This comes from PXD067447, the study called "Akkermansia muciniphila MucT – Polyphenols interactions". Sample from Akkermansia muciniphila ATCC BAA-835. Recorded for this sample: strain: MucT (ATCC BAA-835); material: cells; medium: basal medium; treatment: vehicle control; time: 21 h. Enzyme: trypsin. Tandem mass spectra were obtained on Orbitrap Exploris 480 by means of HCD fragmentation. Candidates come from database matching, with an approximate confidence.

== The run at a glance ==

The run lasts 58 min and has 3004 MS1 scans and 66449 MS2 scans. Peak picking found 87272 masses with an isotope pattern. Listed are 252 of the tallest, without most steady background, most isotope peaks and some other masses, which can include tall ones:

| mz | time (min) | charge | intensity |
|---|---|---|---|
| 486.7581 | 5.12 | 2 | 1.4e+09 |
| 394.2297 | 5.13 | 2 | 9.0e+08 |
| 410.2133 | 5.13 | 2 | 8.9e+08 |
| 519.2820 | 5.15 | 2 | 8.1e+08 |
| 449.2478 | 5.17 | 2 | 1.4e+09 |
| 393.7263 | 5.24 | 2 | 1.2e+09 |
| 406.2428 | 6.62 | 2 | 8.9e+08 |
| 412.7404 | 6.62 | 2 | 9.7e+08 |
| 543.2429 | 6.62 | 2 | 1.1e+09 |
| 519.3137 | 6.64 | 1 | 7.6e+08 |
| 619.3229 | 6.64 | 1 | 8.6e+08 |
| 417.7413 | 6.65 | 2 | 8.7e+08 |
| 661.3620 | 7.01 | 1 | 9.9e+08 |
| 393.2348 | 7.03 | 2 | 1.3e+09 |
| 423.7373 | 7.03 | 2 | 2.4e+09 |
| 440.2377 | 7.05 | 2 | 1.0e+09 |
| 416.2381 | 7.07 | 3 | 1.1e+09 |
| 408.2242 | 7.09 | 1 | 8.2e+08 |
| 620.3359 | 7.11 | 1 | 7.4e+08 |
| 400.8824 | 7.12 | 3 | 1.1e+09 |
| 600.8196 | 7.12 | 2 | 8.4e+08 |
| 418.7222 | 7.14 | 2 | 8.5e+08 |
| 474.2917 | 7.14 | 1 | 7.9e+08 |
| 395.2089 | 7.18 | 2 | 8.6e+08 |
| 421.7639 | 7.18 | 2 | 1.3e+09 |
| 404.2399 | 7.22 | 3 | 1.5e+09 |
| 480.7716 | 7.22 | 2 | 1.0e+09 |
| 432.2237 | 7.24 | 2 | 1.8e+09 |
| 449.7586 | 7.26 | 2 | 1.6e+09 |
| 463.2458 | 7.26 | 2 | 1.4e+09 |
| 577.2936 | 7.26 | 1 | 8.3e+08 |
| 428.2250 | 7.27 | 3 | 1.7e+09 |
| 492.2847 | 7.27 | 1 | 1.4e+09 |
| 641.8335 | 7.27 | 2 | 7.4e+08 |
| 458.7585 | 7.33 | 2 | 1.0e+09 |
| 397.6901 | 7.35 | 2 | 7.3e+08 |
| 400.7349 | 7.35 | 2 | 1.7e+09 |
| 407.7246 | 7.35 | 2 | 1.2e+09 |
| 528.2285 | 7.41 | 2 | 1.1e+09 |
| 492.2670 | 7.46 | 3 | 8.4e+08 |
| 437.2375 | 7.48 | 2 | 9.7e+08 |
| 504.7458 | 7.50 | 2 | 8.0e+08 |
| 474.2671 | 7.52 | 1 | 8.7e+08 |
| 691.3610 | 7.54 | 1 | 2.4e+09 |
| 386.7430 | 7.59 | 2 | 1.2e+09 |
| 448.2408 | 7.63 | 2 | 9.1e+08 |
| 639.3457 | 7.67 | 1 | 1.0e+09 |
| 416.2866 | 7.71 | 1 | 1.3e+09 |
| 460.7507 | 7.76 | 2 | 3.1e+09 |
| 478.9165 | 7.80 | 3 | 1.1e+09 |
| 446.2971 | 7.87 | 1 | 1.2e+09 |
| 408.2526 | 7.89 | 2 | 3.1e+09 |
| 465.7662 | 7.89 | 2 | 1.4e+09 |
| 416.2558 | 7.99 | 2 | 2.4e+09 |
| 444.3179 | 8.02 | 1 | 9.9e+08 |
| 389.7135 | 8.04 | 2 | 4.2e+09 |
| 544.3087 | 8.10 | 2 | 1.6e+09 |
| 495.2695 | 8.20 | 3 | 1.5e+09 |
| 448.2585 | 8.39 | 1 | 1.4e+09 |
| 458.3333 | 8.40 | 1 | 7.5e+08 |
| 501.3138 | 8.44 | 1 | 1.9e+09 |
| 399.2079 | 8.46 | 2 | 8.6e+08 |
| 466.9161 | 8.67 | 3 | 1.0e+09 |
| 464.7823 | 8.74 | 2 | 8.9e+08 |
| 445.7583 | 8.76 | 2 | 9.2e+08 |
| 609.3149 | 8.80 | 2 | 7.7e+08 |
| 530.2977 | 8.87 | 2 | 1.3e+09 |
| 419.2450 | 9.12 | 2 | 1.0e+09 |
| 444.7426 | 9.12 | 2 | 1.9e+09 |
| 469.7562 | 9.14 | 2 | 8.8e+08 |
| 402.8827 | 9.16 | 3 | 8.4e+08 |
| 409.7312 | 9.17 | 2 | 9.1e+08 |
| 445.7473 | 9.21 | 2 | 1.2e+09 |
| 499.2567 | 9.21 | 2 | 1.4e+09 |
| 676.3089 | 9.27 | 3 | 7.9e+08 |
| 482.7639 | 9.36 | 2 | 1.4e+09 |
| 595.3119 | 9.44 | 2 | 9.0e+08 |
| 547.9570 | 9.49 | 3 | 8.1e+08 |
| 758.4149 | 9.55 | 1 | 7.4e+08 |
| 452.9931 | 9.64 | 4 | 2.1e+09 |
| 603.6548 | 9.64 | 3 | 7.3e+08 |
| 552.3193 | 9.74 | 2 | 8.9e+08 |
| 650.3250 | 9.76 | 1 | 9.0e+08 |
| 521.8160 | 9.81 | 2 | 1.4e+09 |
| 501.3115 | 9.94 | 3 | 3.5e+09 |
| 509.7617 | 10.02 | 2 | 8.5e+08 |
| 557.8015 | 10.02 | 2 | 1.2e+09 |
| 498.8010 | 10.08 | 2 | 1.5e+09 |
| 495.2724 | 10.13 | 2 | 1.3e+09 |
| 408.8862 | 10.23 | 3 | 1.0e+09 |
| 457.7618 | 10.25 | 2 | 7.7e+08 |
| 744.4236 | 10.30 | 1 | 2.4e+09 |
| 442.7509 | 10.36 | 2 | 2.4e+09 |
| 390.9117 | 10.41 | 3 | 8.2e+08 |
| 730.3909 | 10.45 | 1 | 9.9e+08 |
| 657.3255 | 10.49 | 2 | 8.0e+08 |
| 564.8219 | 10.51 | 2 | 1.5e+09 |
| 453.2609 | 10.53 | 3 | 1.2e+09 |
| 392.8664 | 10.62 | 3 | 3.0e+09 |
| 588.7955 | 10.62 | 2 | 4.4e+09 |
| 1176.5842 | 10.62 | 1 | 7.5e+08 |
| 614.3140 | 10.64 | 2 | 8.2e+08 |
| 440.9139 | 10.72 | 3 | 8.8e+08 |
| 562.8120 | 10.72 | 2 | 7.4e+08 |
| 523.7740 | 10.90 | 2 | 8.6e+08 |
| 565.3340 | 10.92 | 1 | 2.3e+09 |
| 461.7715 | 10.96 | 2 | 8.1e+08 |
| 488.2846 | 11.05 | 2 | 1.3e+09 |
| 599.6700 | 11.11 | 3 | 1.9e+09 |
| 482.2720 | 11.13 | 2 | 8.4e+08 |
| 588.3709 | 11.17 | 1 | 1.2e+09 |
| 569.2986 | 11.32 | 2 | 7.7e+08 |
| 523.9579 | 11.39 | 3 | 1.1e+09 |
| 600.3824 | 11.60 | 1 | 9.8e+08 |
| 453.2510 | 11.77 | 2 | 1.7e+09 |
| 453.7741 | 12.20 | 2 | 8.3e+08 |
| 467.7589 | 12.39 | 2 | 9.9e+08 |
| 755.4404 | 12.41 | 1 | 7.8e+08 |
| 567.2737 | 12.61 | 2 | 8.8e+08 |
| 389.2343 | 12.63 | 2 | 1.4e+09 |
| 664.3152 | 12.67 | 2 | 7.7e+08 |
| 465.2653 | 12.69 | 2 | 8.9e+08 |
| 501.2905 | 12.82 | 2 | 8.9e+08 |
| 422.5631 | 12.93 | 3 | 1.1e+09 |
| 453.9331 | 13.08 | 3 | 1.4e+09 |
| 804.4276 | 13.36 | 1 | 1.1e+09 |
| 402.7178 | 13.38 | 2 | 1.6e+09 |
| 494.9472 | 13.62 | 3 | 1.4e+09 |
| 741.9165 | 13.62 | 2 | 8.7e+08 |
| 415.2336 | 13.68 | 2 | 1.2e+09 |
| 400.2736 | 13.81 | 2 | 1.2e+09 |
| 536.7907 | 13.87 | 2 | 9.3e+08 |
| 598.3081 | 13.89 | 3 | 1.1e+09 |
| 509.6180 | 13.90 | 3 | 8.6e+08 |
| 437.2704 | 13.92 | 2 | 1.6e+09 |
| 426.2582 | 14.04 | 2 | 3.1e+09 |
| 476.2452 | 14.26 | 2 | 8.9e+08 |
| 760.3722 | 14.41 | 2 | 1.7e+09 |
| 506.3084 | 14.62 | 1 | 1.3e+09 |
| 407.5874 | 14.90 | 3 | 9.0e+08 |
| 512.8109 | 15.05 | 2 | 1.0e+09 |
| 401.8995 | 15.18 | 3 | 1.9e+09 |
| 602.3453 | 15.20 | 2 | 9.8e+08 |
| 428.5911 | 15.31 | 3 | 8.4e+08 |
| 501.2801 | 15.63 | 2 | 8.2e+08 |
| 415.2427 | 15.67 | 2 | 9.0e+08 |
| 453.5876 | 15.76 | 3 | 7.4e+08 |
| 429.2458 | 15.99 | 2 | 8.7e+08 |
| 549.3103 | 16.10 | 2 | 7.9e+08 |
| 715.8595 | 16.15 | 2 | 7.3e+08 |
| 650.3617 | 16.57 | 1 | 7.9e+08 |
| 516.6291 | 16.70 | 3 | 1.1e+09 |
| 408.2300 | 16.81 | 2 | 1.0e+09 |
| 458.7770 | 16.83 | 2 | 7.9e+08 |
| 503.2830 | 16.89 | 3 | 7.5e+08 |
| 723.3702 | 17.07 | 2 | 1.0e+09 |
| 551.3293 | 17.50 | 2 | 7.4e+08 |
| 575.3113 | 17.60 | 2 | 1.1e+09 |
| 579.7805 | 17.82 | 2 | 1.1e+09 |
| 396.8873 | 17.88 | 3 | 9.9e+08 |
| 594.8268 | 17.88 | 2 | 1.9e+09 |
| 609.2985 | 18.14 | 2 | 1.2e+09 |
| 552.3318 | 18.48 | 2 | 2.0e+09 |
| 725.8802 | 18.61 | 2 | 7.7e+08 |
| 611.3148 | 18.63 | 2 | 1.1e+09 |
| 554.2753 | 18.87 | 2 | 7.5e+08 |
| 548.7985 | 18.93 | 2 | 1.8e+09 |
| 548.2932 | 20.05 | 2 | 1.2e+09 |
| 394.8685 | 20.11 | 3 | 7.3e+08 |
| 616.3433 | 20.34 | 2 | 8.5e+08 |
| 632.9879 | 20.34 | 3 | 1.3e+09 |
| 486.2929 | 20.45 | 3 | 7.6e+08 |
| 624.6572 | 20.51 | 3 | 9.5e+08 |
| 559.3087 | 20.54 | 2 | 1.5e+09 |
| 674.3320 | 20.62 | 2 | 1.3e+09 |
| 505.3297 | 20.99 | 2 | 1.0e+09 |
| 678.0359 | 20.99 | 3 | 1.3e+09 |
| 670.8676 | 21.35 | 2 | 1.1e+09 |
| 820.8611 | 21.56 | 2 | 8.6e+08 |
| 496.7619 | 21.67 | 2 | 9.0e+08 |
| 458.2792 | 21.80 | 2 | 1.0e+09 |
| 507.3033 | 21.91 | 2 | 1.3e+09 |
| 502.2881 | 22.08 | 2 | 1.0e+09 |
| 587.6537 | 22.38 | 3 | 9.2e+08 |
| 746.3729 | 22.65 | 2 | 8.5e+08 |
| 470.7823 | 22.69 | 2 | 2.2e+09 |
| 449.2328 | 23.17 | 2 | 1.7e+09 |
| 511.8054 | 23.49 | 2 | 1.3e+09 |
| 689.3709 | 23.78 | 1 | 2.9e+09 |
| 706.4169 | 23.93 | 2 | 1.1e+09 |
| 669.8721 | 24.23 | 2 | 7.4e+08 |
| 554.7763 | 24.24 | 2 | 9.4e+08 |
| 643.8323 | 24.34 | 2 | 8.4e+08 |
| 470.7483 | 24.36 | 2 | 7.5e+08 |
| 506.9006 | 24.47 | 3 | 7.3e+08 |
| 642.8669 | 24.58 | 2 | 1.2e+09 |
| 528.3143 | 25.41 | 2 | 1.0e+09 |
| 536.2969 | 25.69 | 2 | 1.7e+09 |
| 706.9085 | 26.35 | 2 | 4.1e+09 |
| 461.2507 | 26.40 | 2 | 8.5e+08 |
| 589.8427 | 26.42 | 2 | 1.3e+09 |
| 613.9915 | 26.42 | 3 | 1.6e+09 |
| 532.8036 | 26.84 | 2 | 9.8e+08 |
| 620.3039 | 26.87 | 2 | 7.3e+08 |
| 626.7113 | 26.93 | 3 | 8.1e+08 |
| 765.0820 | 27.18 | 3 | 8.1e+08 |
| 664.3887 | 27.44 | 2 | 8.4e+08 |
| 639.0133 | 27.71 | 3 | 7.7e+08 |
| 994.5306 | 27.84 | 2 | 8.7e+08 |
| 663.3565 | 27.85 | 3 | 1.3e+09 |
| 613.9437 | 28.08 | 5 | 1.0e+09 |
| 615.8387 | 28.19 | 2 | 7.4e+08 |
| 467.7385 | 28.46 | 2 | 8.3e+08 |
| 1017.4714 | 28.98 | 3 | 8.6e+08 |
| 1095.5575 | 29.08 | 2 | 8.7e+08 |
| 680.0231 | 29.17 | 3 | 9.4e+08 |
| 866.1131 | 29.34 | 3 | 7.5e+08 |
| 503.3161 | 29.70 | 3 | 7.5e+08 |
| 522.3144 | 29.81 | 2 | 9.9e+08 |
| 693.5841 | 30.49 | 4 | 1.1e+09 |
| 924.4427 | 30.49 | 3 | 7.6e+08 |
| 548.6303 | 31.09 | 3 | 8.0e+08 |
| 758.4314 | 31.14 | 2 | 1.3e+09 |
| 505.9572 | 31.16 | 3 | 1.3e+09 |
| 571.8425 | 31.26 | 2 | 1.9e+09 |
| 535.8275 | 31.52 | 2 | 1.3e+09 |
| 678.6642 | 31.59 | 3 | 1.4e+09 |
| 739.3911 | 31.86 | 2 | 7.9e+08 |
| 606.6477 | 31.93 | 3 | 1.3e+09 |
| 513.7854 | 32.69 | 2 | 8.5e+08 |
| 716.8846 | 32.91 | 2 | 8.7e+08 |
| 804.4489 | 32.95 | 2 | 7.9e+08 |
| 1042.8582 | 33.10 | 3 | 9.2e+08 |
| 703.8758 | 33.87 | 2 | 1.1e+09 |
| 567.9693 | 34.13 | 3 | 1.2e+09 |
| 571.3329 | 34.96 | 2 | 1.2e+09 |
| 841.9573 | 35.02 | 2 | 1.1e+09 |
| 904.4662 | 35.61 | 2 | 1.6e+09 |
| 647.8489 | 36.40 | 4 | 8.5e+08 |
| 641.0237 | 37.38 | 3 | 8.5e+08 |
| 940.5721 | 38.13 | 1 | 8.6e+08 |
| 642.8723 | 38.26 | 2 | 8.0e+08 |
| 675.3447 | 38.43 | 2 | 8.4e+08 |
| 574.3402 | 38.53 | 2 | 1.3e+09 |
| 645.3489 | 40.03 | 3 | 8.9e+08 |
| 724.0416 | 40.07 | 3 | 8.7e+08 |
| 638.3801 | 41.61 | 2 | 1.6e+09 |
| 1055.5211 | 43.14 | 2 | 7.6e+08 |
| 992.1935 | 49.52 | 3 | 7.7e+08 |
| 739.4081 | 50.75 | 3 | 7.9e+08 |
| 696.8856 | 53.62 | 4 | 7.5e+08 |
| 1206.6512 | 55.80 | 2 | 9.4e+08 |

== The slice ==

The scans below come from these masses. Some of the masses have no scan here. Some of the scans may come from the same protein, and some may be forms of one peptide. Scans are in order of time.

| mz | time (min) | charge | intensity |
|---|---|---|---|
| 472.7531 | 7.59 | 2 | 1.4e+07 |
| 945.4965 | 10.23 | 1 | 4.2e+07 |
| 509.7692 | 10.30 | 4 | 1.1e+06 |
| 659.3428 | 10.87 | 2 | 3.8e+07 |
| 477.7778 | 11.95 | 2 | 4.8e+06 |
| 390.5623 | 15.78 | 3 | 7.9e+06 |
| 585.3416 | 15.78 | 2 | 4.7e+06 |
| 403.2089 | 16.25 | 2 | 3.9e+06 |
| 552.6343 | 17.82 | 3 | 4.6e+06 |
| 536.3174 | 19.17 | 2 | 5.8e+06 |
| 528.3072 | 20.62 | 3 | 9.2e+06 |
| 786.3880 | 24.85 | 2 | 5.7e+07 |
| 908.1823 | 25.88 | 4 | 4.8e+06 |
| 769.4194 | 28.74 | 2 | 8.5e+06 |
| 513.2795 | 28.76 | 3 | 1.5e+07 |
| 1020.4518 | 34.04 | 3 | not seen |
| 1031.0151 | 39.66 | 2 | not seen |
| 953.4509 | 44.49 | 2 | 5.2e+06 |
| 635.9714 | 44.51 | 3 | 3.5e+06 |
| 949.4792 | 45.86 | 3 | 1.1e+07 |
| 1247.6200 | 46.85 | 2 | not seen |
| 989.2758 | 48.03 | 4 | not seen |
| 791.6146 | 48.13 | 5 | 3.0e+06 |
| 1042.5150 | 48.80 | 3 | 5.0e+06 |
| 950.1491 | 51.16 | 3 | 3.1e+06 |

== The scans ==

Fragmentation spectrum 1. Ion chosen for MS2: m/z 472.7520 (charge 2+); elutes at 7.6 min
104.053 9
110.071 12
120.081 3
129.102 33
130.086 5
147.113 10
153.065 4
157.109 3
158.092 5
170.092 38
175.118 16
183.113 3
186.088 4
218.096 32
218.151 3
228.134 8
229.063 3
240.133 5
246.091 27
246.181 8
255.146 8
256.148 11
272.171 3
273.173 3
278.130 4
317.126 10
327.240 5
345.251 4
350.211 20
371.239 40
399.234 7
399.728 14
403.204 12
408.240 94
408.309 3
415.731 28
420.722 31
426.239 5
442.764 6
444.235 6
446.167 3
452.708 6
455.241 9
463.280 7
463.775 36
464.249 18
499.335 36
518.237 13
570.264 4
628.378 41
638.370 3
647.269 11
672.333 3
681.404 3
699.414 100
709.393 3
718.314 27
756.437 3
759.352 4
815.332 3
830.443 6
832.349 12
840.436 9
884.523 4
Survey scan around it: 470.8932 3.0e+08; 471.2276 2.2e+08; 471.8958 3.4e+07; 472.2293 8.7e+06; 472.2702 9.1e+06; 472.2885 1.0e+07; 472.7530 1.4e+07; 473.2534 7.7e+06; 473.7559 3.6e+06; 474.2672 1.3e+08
Ions assigned: Imm-M at 104.053; y1-H2O at 157.109; y1-NH3 at 158.092; y1 at 175.118; a2 at 218.096; b2-NH3 at 229.063; b2 at 246.091; b3 at 317.126; y6²⁺ at 350.211; y3 at 371.239; y7²⁺ at 415.731; b4 at 446.167; y4 at 499.335; y5 at 628.378; y6-H2O at 681.404; y6 at 699.414
First choice: NMAEKPVR (0.99)
Protein: Monogalactosyldiacylglycerol synthase (Amuc_0973, B2UQS0)
Likely co-fragmented peptide: LNAEDGGNR, 2+, precursor 473.22. Ions: b2 at 228.134; y4 at 403.204; y6 at 647.269; y7 at 718.314; y8 at 832.349

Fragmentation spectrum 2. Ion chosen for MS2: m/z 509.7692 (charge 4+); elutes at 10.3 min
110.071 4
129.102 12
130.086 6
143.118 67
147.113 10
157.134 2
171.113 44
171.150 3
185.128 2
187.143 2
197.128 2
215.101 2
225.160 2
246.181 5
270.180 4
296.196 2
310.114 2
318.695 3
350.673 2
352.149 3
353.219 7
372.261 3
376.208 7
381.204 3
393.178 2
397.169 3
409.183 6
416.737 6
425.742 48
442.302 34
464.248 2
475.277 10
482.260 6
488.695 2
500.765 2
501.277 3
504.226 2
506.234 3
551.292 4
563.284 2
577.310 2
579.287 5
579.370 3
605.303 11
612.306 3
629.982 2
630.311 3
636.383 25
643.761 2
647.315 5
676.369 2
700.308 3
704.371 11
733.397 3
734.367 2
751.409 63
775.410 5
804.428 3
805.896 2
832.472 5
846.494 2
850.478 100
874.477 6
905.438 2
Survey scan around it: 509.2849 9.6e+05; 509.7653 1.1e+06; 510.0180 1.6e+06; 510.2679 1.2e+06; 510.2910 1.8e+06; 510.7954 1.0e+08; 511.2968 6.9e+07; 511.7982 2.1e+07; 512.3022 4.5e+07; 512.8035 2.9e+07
Ions assigned: no ion series assigned
First choice: unknown

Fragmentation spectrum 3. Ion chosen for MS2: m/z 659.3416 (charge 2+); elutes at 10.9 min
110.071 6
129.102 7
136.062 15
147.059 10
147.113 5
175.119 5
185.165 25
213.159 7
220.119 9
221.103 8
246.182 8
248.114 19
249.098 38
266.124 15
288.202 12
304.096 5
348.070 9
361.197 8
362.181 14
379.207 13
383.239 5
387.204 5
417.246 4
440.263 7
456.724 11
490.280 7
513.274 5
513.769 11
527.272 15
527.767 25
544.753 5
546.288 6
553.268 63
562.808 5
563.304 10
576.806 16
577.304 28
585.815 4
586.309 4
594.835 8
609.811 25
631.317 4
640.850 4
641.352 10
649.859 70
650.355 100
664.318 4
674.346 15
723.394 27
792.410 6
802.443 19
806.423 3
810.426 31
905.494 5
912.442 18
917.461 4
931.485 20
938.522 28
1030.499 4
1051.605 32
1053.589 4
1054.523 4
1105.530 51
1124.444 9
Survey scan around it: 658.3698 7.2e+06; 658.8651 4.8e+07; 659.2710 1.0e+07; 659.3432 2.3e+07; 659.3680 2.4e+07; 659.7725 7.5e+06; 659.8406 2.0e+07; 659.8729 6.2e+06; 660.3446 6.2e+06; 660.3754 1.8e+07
Ions assigned: y1 at 175.119; y2 at 288.202; y3 at 417.246; y4 at 546.288
First choice: NLEGKVMEELR (0.90)
Protein: von Willebrand factor type A domain protein (AMLFYP55_02086, A0A6N2SGW8)
Likely co-fragmented peptide: QHLKSPWGHVK, 2+, precursor 658.87. Ions: y1 at 147.113; y2 at 246.182; b2 at 266.124; b3 at 379.207; y3 at 383.239; y4 at 440.263; y6 at 723.394; y7 at 810.426; y8 at 938.522; y9 at 1051.605

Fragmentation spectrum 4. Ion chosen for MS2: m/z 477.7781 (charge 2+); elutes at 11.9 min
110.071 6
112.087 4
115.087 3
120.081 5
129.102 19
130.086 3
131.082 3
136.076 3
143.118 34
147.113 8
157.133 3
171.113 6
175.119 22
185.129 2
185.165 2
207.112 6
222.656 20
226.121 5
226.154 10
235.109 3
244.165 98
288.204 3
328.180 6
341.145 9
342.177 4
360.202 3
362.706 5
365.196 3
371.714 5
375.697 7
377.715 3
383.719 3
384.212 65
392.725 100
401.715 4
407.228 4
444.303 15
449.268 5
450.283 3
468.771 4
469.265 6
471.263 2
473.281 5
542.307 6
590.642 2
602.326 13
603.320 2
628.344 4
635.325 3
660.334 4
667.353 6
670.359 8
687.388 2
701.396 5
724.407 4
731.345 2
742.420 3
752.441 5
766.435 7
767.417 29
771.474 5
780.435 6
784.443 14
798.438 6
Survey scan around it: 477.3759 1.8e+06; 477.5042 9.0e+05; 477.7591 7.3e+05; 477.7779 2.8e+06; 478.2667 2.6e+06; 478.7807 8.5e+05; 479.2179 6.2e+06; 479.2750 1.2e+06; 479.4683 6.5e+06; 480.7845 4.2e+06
Ions assigned: Imm-R-NH3 at 112.087; a2 at 143.118; b2 at 171.113; y1 at 175.119; y2 at 288.204; PQD internal at 341.145; y6-H2O²⁺ at 383.719; y6-NH3²⁺ at 384.212; y6²⁺ at 392.725; y3 at 444.303; y7²⁺ at 449.268; precursor-H2O²⁺ at 468.771; precursor-NH3²⁺ at 469.265; y4-NH3 at 542.307; b6 at 667.353; y5-NH3 at 670.359; y5 at 687.388; a7 at 752.441; y6-H2O at 766.435; y6-NH3 at 767.417; b7 at 780.435; y6 at 784.443
First choice: GLPQDRLR (0.99)
Protein: Monogalactosyldiacylglycerol synthase (Amuc_0973, B2UQS0)

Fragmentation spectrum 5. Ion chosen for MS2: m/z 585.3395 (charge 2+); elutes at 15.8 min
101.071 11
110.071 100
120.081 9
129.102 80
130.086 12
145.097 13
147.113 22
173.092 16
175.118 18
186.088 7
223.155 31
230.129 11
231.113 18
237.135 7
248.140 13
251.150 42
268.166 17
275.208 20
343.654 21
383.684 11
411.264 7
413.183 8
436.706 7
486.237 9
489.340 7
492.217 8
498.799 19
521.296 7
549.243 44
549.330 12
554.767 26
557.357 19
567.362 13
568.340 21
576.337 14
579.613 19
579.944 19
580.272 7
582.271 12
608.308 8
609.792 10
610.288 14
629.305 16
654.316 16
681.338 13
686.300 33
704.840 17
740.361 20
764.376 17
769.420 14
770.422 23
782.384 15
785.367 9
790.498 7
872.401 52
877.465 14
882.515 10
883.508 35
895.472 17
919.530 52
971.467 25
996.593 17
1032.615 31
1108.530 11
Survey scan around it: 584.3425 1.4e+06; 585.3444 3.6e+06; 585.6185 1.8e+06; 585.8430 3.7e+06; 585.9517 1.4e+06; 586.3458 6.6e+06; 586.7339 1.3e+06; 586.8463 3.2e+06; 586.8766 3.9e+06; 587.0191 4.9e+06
Ions assigned: Imm-H at 110.071; y1-H2O at 129.102; y1-NH3 at 130.086; y1 at 147.113; a2 at 223.155; b2 at 251.150; y2 at 275.208; y4 at 489.340; precursor-H2O²⁺ at 576.337; b5 at 582.271; b6 at 681.338; b7-H2O at 764.376; b7 at 782.384; b8-H2O at 877.465; b8 at 895.472; y8 at 919.530; y9 at 1032.615
First choice: HLECVVTLKK (0.99)
Protein: RNA methyltransferase, TrmA family (Amuc_0850, B2UQE8)

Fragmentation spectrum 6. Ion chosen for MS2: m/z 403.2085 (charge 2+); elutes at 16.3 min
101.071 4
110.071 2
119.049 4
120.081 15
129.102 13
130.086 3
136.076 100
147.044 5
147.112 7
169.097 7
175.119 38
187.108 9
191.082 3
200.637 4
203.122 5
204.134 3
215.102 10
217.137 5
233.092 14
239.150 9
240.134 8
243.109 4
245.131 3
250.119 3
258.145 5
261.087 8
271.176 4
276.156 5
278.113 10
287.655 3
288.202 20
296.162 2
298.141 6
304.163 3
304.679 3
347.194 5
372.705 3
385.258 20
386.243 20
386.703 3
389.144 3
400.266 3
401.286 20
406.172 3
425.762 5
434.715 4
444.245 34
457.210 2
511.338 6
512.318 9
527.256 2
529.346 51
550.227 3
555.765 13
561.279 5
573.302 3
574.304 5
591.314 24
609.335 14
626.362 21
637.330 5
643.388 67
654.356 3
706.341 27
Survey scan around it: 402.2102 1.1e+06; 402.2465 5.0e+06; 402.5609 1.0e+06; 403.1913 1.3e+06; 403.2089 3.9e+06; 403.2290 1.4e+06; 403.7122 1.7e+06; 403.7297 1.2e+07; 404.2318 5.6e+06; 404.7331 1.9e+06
Ions assigned: Imm-F at 120.081; y1-H2O at 129.102; y1-NH3 at 130.086; y1 at 147.112; a2 at 187.108; b2 at 215.102; y2-H2O at 258.145; y2 at 276.156; y5²⁺ at 296.162; PAE internal at 298.141; y3 at 347.194; y4 at 444.245; y5-H2O at 573.302; y5 at 591.314; y6 at 706.341
First choice: VDFPAEK (0.99)
Protein: RNA methyltransferase, TrmA family (Amuc_0850, B2UQE8)

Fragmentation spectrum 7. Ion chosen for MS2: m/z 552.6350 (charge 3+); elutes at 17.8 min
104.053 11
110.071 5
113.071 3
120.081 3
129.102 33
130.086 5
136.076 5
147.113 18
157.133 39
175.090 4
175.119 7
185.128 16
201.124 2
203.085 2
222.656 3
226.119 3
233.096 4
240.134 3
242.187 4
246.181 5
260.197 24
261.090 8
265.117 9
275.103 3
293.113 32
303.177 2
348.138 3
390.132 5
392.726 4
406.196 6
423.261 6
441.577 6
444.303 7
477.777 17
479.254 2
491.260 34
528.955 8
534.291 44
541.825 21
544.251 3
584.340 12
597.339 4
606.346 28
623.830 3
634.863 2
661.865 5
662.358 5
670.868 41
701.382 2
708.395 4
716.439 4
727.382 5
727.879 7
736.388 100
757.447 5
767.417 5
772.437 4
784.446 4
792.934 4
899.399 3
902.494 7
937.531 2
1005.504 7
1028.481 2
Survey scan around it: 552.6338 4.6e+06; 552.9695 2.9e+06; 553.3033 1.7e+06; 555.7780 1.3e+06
Relative to scan 4, this peptide measures about 701.34 Da heavier. Shared peaks include that scan's y1, y3, y6 and y6²⁺.
Ions assigned: Imm-M at 104.053; a2 at 157.133; y1 at 175.119; b2 at 185.128; y3²⁺ at 222.656; PQ internal at 226.119; ME-CO internal at 233.096; ME internal at 261.090; MEE internal at 390.132; y6²⁺ at 392.726; y3 at 444.303; y8²⁺ at 477.777; y12³⁺ at 491.260; y13³⁺ at 528.955; y9²⁺ at 541.825; y10-H2O²⁺ at 597.339; y10²⁺ at 606.346; y11-H2O²⁺ at 661.865; y11-NH3²⁺ at 662.358; y11²⁺ at 670.868; y12-H2O²⁺ at 727.382; y12-NH3²⁺ at 727.879; y12²⁺ at 736.388; y6-NH3 at 767.417; y6 at 784.446; y13²⁺ at 792.934
First choice: AIMEEKGLPQDRLR (0.99)
Protein: Monogalactosyldiacylglycerol synthase (Amuc_0973, B2UQS0)

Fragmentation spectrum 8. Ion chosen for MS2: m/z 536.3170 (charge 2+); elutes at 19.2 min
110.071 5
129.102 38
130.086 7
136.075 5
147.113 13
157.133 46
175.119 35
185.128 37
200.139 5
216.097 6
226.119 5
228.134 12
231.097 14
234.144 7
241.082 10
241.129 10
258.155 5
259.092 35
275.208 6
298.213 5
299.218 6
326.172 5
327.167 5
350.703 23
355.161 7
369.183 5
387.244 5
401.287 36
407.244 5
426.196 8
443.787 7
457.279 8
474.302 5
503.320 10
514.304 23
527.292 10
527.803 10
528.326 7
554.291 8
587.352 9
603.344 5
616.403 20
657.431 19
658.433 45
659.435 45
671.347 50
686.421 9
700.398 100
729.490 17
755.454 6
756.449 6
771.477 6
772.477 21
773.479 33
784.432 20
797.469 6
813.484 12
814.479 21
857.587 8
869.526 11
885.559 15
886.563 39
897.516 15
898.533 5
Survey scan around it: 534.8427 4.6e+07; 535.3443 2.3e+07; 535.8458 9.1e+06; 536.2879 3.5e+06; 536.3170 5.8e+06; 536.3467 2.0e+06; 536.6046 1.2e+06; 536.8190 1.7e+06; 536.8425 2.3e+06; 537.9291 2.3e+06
Ions assigned: y1 at 175.119; b2-NH3 at 241.129; b2 at 258.155; y3 at 401.287; precursor-NH3²⁺ at 527.803; y5 at 587.352; b6 at 671.347; y6 at 686.421; b7 at 784.432; y7 at 814.479; a8 at 869.526; b8 at 897.516
First choice: TRQVADLLR (0.99)
Protein: RNA methyltransferase, TrmA family (Amuc_0850, B2UQE8)
Likely co-fragmented peptide: TNKIIGVLSK, 2+, precursor 536.84. Ions: y1 at 147.113; b2 at 216.097; y2 at 234.144; b4 at 457.279; y5 at 503.320; y6 at 616.403; y7 at 729.490; y8 at 857.587

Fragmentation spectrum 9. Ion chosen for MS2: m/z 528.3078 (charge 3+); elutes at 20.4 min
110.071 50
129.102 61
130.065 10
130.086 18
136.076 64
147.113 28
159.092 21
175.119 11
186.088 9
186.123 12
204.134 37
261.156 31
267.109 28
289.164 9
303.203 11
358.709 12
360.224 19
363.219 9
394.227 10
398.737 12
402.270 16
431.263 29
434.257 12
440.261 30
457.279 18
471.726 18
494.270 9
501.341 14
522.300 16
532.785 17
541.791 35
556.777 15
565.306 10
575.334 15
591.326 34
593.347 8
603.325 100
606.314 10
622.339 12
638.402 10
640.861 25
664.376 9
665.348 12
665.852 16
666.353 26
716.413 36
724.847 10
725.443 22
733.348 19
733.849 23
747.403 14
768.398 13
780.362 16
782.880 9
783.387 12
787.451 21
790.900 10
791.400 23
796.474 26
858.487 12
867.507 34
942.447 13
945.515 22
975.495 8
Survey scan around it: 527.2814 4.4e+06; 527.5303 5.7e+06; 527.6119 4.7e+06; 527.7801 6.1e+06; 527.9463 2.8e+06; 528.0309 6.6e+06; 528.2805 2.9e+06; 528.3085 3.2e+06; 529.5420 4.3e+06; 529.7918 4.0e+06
Ions assigned: Imm-H at 110.071; y1-H2O at 129.102; y1-NH3 at 130.086; Imm-Y at 136.076; y1 at 147.113; y2-H2O at 186.123; y2 at 204.134; y3 at 303.203; b6²⁺ at 358.709; y7²⁺ at 363.219; b7²⁺ at 394.227; y8²⁺ at 398.737; y4 at 402.270; y9²⁺ at 434.257; b4 at 440.261; y5 at 501.341; precursor-H2O³⁺ at 522.300; b10-H2O²⁺ at 532.785; b10²⁺ at 541.791; a5 at 575.334; b11²⁺ at 591.326; b5 at 603.325; y6 at 638.402; b12²⁺ at 640.861; y13²⁺ at 664.376; b6 at 716.413; y7 at 725.443; b7 at 787.451; y8 at 796.474; b8 at 858.487; y9 at 867.507; b9 at 945.515
First choice: RVPSYLAASHVVVGK (0.99)
Protein: Monogalactosyldiacylglycerol synthase (Amuc_0973, B2UQS0)

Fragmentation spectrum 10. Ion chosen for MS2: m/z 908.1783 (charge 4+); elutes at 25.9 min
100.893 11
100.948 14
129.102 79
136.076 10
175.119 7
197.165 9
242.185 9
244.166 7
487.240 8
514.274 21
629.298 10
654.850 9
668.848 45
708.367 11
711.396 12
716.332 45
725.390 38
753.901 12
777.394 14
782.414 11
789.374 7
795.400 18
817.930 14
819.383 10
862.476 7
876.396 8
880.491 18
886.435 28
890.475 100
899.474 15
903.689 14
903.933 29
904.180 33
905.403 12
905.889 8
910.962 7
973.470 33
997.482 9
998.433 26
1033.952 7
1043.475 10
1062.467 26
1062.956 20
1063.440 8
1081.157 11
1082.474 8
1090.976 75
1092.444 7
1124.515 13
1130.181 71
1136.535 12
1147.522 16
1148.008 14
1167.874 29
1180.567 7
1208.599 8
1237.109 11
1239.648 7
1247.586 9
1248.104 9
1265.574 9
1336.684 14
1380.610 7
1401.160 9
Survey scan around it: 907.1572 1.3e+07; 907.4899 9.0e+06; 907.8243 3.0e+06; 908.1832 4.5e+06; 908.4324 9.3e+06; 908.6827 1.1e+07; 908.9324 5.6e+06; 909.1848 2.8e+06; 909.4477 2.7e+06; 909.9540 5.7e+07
Ions assigned: Imm-Y at 136.076; y1 at 175.119; b2 at 242.185; y9²⁺ at 487.240; y4 at 514.274; y5 at 629.298; b11²⁺ at 668.848; y6 at 716.332; b12²⁺ at 725.390; b13²⁺ at 753.901; b14²⁺ at 782.414; b15²⁺ at 817.930; y14²⁺ at 819.383; y25³⁺ at 876.396; y8 at 886.435; precursor-H2O⁴⁺ at 903.689; precursor-NH3⁴⁺ at 903.933; precursor-NH3⁴⁺ iso1 at 904.180; y16²⁺ at 905.403; b17²⁺ at 910.962; y9 at 973.470; y18²⁺ at 998.433; y19²⁺ at 1033.952; y29³⁺ at 1043.475; y20²⁺ at 1062.467; y30³⁺ at 1081.157; y21-NH3²⁺ at 1082.474; y21²⁺ at 1090.976; y31³⁺ at 1130.181; y10 at 1136.535; y22²⁺ at 1147.522; y32³⁺ at 1167.874; b23²⁺ at 1247.586; y11 at 1265.574; b11 at 1336.684; y12 at 1380.610; b26²⁺ at 1401.160
First choice: KIFISREEFGEIGGAGEGDKEDEYSGISDTHTR (0.99)
Protein: Binding-protein-dependent transport systems inner membrane component (Amuc_1855, B2UN58)

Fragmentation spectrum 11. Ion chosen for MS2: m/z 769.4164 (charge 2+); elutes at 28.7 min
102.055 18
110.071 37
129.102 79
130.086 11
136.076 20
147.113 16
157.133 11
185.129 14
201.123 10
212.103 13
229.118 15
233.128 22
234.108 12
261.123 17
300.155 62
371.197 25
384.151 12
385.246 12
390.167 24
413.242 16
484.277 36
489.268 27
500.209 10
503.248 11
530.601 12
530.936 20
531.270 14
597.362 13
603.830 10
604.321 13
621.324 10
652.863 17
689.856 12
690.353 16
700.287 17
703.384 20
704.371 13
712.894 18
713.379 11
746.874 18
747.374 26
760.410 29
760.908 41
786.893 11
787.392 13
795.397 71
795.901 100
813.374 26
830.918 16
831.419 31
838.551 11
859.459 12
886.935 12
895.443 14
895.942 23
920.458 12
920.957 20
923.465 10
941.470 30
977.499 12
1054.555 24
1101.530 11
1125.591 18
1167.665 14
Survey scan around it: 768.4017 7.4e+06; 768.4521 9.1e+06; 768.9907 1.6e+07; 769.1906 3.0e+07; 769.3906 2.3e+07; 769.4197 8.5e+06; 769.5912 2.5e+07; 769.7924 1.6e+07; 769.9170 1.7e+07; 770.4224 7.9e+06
Ions assigned: Imm-E at 102.055; Imm-H at 110.071; a2 at 157.133; b2 at 185.129; y2 at 234.108; b3 at 300.155; a4 at 385.246; b4 at 413.242; b5 at 484.277; y4 at 500.209; b6 at 597.362; b12²⁺ at 652.863; y6 at 700.287; b13²⁺ at 703.384; precursor-H2O²⁺ at 760.410; precursor-NH3²⁺ at 760.908; y7 at 813.374; y8-H2O at 923.465; y8 at 941.470; y9 at 1054.555; y10 at 1125.591; b11 at 1167.665
First choice: IADLALKLAEEHTN (0.99)
Protein: Monogalactosyldiacylglycerol synthase (Amuc_0973, B2UQS0)

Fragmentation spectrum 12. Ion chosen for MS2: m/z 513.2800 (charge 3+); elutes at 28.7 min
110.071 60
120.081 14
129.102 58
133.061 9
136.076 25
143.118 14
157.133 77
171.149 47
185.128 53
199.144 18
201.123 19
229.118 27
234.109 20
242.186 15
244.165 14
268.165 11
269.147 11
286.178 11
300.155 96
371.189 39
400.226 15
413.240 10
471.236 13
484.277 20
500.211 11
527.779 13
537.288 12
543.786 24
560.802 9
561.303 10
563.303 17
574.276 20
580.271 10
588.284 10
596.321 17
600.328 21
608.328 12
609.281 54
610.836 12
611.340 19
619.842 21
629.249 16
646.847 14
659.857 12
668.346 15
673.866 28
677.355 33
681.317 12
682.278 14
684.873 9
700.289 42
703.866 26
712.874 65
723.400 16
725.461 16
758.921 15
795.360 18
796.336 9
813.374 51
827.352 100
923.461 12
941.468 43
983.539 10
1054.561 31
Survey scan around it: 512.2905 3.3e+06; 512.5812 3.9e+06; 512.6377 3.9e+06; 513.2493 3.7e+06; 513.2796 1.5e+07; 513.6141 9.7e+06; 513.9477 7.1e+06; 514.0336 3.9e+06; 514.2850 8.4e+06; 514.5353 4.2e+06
Same neutral mass as scan 11, in a different charge state and at about the same time. Recurring here: scan 11's b4, b5, y2, y4, y6, y7, y8 and y9.
Ions assigned: Imm-H at 110.071; y1 at 133.061; a2 at 157.133; b2 at 185.128; DL-CO internal at 201.123; DL internal at 229.118; y2 at 234.109; LK internal at 242.186; b3 at 300.155; b4 at 413.240; y8²⁺ at 471.236; b5 at 484.277; y4 at 500.211; y9²⁺ at 527.779; y10²⁺ at 563.303; y11-H2O²⁺ at 610.836; y11²⁺ at 619.842; y5 at 629.249; y12-H2O²⁺ at 668.346; y12²⁺ at 677.355; y6-H2O at 682.278; y6 at 700.289; y13-H2O²⁺ at 703.866; y13²⁺ at 712.874; b7 at 725.461; y7-H2O at 795.360; y7 at 813.374; y8-H2O at 923.461; y8 at 941.468; y9 at 1054.561
First choice: IADLALKLAEEHTN (0.99)
Protein: Monogalactosyldiacylglycerol synthase (Amuc_0973, B2UQS0)

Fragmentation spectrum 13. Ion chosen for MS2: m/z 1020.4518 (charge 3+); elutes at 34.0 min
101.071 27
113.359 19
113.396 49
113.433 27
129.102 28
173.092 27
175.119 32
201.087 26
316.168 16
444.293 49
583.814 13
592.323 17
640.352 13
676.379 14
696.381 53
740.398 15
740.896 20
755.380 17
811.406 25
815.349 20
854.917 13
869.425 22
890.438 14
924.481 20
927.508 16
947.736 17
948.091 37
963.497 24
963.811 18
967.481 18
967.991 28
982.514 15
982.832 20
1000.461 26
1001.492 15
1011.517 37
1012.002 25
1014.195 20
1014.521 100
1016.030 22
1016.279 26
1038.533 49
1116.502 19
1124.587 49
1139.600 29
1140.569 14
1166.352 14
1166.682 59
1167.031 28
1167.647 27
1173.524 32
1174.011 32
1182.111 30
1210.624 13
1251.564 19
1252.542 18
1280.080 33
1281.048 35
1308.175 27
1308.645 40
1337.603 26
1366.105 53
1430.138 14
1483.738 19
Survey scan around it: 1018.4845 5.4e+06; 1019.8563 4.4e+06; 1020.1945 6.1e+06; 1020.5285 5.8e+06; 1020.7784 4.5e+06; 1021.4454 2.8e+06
Ions assigned: no ion series assigned
First choice: none found
Seems to contain ions of: LGPEEITRDIPNAGDEALKNLDHDGVIR, 3+, precursor 1019.86. Ions: y1 at 175.119; y4 at 444.293; y6 at 696.381; y7 at 811.406; b9 at 1011.517; y9 at 1038.533

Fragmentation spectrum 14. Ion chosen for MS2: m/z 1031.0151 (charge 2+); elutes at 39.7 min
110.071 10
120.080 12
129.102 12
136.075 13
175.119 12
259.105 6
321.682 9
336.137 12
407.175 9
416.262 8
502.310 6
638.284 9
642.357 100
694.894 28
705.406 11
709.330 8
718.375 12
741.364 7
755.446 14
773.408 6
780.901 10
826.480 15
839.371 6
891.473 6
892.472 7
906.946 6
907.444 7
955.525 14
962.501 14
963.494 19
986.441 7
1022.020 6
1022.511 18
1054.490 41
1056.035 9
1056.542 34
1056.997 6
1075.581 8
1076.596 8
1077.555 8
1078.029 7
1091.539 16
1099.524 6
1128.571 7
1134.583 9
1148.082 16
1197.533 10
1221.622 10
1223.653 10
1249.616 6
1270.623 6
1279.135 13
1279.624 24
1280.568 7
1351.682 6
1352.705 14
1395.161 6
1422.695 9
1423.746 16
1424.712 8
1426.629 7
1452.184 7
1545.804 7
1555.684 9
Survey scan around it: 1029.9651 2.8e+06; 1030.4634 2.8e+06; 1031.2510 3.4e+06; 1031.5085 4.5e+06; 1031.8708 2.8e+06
Ions assigned: Imm-H at 110.071; Imm-F at 120.080; y1 at 175.119; b3 at 259.105; b6 at 638.284; y7 at 705.406; b7 at 709.330; y9 at 891.473; y17-H2O²⁺ at 892.472; y10 at 962.501; precursor-NH3²⁺ at 1022.020; y11 at 1075.581; y13 at 1351.682
First choice: SNGIEHAEFLAADAGAIFAR as its M+1 isotope (0.90)
Protein: RNA methyltransferase, TrmA family (Amuc_0850, B2UQE8)

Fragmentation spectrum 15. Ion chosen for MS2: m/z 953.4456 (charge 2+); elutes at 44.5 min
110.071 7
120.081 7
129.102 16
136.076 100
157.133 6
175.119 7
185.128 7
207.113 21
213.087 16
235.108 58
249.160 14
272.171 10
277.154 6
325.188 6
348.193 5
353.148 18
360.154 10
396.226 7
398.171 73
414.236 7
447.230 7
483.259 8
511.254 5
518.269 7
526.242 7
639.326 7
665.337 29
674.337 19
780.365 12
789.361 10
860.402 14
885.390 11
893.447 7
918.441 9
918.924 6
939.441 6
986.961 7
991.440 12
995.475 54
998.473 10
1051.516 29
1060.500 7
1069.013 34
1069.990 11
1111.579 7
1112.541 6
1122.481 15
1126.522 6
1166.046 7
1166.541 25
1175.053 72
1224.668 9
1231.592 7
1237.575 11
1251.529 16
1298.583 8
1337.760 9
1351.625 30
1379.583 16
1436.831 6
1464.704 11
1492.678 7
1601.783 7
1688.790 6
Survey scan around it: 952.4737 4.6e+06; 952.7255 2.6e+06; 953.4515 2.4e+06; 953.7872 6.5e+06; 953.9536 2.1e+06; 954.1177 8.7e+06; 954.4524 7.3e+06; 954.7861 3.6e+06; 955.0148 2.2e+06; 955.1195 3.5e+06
Ions assigned: a2 at 157.133; y1 at 175.119; b2 at 185.128; b4-H2O at 325.188; b5-H2O at 396.226; b5 at 414.236; y6 at 674.337; y7 at 789.361; y8 at 860.402; y9 at 991.440; y10 at 1122.481; y11 at 1251.529; y12 at 1379.583; y13 at 1492.678
First choice: ALASALQEMMADGGAQWR (0.90)
Protein: Monogalactosyldiacylglycerol synthase (Amuc_0973, B2UQS0)
Likely co-fragmented peptide: YAYLPDFPGFSHINADGTLDFATNGR, 3+, precursor 953.78. Ions: b2 at 235.108; b3 at 398.171; y4 at 447.230; b4 at 511.254; y5 at 518.269; y6 at 665.337; y7 at 780.365; y8 at 893.447; y10 at 1051.516; y11 at 1166.541; y12 at 1237.575; y13 at 1351.625; y14 at 1464.704; y16 at 1688.790

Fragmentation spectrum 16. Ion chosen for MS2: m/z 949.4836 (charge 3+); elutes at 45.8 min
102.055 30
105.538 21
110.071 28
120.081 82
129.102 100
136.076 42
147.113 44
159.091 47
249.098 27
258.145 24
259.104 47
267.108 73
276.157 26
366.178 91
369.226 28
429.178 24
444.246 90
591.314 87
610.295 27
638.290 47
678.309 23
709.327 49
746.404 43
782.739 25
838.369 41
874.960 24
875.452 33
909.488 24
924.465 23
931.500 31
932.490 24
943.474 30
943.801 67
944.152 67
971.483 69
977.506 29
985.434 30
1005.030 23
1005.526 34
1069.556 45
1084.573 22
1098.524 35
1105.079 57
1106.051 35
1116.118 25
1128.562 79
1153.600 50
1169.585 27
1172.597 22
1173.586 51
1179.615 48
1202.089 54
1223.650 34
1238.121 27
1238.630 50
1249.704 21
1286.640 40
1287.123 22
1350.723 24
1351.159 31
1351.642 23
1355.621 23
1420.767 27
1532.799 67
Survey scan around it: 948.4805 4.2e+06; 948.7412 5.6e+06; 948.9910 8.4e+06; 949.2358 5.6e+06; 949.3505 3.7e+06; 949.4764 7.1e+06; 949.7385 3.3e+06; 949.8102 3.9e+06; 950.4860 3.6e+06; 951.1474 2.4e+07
Compared with scan 6, this peptide measures about 2041.03 Da heavier. Shared peaks include scan 6's y1, y2, y4 and y5.
Ions assigned: Imm-E at 102.055; Imm-H at 110.071; Imm-F at 120.081; y1-H2O at 129.102; y1 at 147.113; EH-H2O internal at 249.098; y2-H2O at 258.145; b3 at 259.104; EH internal at 267.108; y2 at 276.157; y4 at 444.246; y5 at 591.314; a6 at 610.295; b6 at 638.290; b13²⁺ at 678.309; b7 at 709.327; y14²⁺ at 746.404; b8 at 838.369; y17²⁺ at 874.960; y18²⁺ at 931.500; b19²⁺ at 943.474; precursor-NH3³⁺ at 943.801; b9 at 985.434; y19²⁺ at 1005.030; y19²⁺ iso1 at 1005.526; y20²⁺ at 1069.556; b10 at 1098.524; y21²⁺ at 1105.079; b22²⁺ at 1128.562; y22²⁺ at 1173.586; y10 at 1179.615; b23²⁺ at 1202.089; y23²⁺ at 1238.121; y23²⁺ iso1 at 1238.630; b13 at 1355.621; y13 at 1420.767
First choice: SNGIEHAEFLAADAGAIFARVDFPAEK (0.90)
Protein: RNA methyltransferase, TrmA family (Amuc_0850, B2UQE8)

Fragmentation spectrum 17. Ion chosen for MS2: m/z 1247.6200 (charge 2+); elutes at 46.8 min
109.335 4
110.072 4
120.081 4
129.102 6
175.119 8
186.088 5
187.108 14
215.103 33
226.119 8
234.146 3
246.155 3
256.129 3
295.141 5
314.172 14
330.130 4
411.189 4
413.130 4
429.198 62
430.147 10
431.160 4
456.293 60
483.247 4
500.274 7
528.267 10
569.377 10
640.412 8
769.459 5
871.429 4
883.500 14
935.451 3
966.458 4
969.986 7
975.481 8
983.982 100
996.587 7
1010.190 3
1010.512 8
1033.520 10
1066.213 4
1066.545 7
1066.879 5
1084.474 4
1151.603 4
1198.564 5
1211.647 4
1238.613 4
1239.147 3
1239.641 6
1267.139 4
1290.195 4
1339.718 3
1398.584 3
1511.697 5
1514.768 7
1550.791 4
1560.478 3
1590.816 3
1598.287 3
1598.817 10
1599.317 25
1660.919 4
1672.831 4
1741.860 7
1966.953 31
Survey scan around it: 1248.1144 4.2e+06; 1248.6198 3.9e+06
Ions assigned: y1 at 175.119; a2 at 187.108; b2 at 215.103; PQ internal at 226.119; y2 at 246.155; b3 at 314.172; b4-H2O at 411.189; b4 at 429.198; y4 at 456.293; a5 at 500.274; b5 at 528.267; y5 at 569.377; y6 at 640.412; y7 at 769.459; y16²⁺ at 871.429; y8 at 883.500; y17²⁺ at 935.451; y18²⁺ at 983.982; y9 at 996.587; y19²⁺ at 1033.520; precursor-H2O²⁺ at 1238.613; y16 at 1741.860; y18 at 1966.953
First choice: DVVDVPQCPIAM[Oxidation]E[Dehydrated]CINEALPLAR (0.80); else another sequence or form (0.20)
Protein: RNA methyltransferase, TrmA family (Amuc_0850, B2UQE8), if the peptide is right

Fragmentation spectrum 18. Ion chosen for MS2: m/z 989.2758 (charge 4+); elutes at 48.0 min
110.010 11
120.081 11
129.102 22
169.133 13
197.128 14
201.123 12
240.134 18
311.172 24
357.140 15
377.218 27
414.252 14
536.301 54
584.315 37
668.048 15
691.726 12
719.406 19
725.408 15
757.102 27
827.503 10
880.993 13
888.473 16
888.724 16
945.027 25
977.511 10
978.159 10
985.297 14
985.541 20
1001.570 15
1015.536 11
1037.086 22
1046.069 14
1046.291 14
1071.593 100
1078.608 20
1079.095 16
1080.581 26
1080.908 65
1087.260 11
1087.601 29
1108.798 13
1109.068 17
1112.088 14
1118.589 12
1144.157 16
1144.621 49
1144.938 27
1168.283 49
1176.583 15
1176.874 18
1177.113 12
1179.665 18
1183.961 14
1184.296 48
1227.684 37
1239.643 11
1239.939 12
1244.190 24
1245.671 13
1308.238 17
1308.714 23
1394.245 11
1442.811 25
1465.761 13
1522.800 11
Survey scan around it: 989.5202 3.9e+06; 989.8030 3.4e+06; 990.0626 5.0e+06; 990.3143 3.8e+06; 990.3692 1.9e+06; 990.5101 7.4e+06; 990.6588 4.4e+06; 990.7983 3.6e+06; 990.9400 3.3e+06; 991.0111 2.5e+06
Ions assigned: Imm-F at 120.081; b2 at 201.123; b3-H2O at 240.134; y25³⁺ at 977.511; y28³⁺ at 1080.581; y28³⁺ iso1 at 1080.908; y18²⁺ at 1112.088; y29³⁺ at 1118.589; y31³⁺ at 1183.961; y31³⁺ iso1 at 1184.296; y25²⁺ at 1465.761
First choice: VTGFPVNPVLGALAEEHPLSWKEGEPFRVLYFAQR (0.60); else another sequence or form (0.40)
Protein: Monogalactosyldiacylglycerol synthase (Amuc_0973, B2UQS0), if the peptide is right

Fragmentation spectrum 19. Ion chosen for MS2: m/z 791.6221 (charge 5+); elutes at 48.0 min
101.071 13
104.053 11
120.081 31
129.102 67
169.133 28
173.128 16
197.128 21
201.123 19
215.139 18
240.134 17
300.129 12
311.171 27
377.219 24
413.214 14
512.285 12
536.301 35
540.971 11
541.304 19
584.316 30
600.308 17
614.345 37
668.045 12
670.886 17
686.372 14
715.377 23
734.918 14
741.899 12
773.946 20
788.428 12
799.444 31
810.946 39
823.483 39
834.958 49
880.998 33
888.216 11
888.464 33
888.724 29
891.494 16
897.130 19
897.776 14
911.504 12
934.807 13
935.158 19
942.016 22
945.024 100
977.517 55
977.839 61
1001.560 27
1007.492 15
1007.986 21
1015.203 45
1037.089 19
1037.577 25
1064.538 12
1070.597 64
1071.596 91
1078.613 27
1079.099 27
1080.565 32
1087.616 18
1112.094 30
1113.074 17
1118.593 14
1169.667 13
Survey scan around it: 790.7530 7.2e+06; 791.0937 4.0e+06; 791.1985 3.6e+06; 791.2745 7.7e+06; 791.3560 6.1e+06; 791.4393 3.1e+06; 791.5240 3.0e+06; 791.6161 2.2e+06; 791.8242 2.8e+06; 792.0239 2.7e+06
Ions assigned: Imm-Q at 101.071; Imm-F at 120.081; a2 at 173.128; b2 at 201.123; b3-H2O at 240.134; b7 at 715.377; y12²⁺ at 741.899; y22³⁺ at 897.130; b9 at 911.504; y23³⁺ at 934.807; y25³⁺ at 977.517; y26³⁺ at 1015.203; y28³⁺ at 1080.565; y18²⁺ at 1112.094; y29³⁺ at 1118.593
First choice: VTGFPVNPVLGALAEEHPLSWKEGEPFRVLYFAQR (0.90)
Protein: Monogalactosyldiacylglycerol synthase (Amuc_0973, B2UQS0)
Likely co-fragmented peptide: GNQIVPILSWVEAR, 2+, precursor 791.44. Ions: b3 at 300.129; b4 at 413.214; b5 at 512.285; y9 at 1070.597; y10 at 1169.667

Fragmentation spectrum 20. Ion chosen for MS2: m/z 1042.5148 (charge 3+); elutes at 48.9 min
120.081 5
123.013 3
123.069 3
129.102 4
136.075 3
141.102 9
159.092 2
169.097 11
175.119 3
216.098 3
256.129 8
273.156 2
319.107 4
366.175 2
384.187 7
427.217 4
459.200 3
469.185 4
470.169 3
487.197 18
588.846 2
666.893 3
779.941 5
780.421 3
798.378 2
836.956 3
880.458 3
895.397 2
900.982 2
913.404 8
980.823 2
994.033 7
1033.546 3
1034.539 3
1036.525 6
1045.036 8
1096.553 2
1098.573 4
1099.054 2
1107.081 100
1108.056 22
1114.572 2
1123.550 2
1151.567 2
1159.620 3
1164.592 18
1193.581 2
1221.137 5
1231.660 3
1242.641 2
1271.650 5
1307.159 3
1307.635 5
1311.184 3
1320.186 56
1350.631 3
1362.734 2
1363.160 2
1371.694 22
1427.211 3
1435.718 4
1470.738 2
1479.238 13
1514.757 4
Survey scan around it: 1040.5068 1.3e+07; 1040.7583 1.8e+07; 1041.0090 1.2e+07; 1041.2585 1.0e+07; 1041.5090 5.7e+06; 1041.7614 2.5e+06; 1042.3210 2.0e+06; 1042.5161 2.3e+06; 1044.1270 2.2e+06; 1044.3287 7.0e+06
Ions assigned: no ion series assigned
First choice: unidentified

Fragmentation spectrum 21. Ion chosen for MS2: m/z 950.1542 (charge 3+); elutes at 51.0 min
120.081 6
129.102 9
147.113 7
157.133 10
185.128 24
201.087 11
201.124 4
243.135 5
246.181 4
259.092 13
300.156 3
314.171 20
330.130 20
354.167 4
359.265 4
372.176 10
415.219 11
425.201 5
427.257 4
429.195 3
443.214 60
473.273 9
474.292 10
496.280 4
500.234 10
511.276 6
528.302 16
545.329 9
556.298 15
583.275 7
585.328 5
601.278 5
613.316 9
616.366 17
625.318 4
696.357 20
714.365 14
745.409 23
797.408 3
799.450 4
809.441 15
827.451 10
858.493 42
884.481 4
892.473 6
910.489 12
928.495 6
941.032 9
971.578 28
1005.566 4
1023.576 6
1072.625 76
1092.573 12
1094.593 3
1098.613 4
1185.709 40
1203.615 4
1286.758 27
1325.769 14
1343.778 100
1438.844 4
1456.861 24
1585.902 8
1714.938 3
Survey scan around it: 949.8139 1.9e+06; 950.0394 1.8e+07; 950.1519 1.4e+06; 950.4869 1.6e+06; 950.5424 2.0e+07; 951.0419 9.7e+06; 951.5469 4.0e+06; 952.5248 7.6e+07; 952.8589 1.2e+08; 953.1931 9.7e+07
Ions assigned: Imm-F at 120.081; y1-H2O at 129.102; y1 at 147.113; a2 at 201.124; b3 at 300.156; b4 at 429.195; y4 at 473.273; y9 at 1092.573; y10-NH3 at 1203.615
First choice: DLAEFDKAGYFVTAVQPFDLFPQTK as its M+1 isotope (0.30); else another sequence or form (0.70)
Protein: RNA methyltransferase, TrmA family (Amuc_0850, B2UQE8), if the peptide is right

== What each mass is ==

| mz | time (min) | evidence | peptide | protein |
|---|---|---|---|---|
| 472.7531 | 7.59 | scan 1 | NMAEKPVR | Monogalactosyldiacylglycerol synthase (B2UQS0) |
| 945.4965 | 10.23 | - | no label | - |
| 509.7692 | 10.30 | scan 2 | no label | - |
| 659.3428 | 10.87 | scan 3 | NLEGKVMEELR | von Willebrand factor type A domain protein (A0A6N2SGW8) |
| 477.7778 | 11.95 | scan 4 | GLPQDRLR | Monogalactosyldiacylglycerol synthase (B2UQS0) |
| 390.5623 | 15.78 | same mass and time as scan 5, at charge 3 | HLECVVTLKK | RNA methyltransferase, TrmA family (B2UQE8) |
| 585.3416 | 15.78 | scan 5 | HLECVVTLKK | RNA methyltransferase, TrmA family (B2UQE8) |
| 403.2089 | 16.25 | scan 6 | VDFPAEK | RNA methyltransferase, TrmA family (B2UQE8) |
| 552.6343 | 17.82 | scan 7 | AIMEEKGLPQDRLR | Monogalactosyldiacylglycerol synthase (B2UQS0) |
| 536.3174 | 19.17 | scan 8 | TRQVADLLR | RNA methyltransferase, TrmA family (B2UQE8) |
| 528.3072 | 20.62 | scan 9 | RVPSYLAASHVVVGK | Monogalactosyldiacylglycerol synthase (B2UQS0) |
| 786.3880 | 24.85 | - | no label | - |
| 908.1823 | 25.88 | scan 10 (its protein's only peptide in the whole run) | KIFISREEFGEIGGAGEGDKEDEYSGISDTHTR | Binding-protein-dependent transport systems inner membrane component (B2UN58) (rests on one peptide) |
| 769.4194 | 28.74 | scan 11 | IADLALKLAEEHTN | Monogalactosyldiacylglycerol synthase (B2UQS0) |
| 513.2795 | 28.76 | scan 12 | IADLALKLAEEHTN | Monogalactosyldiacylglycerol synthase (B2UQS0) |
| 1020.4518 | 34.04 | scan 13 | no label | - |
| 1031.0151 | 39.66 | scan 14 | SNGIEHAEFLAADAGAIFAR as its M+1 isotope | RNA methyltransferase, TrmA family (B2UQE8) |
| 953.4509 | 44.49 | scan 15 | ALASALQEMMADGGAQWR | Monogalactosyldiacylglycerol synthase (B2UQS0) |
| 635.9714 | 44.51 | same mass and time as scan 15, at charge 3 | ALASALQEMMADGGAQWR | Monogalactosyldiacylglycerol synthase (B2UQS0) |
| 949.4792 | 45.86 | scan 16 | SNGIEHAEFLAADAGAIFARVDFPAEK | RNA methyltransferase, TrmA family (B2UQE8) |
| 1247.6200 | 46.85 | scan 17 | DVVDVPQCPIAM[Oxidation]E[Dehydrated]CINEALPLAR (uncertain) | RNA methyltransferase, TrmA family (B2UQE8), if the peptide is right |
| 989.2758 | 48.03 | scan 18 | VTGFPVNPVLGALAEEHPLSWKEGEPFRVLYFAQR (uncertain) | Monogalactosyldiacylglycerol synthase (B2UQS0), if the peptide is right |
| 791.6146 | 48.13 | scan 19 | VTGFPVNPVLGALAEEHPLSWKEGEPFRVLYFAQR | Monogalactosyldiacylglycerol synthase (B2UQS0) |
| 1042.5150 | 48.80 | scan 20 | no label | - |
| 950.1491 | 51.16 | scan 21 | DLAEFDKAGYFVTAVQPFDLFPQTK as its M+1 isotope (only a guess) | RNA methyltransferase, TrmA family (B2UQE8), if the peptide is right |

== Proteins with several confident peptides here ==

- Scans 1, 4, 7, 9, 11, 12, 15 and 19: 7 peptides of Monogalactosyldiacylglycerol synthase (Amuc_0973, B2UQS0). These scans cover residues 80-87, 163-211, 266-280, 327-344 and 362-375 of its 375 residues. Scan 18 may belong here too.
- Scans 5, 6, 8, 14 and 16: 5 peptides of RNA methyltransferase, TrmA family (Amuc_0850, B2UQE8). These scans cover residues 108-116, 304-330 and 396-405 of its 407 residues. Scans 17 and 21 may belong here too.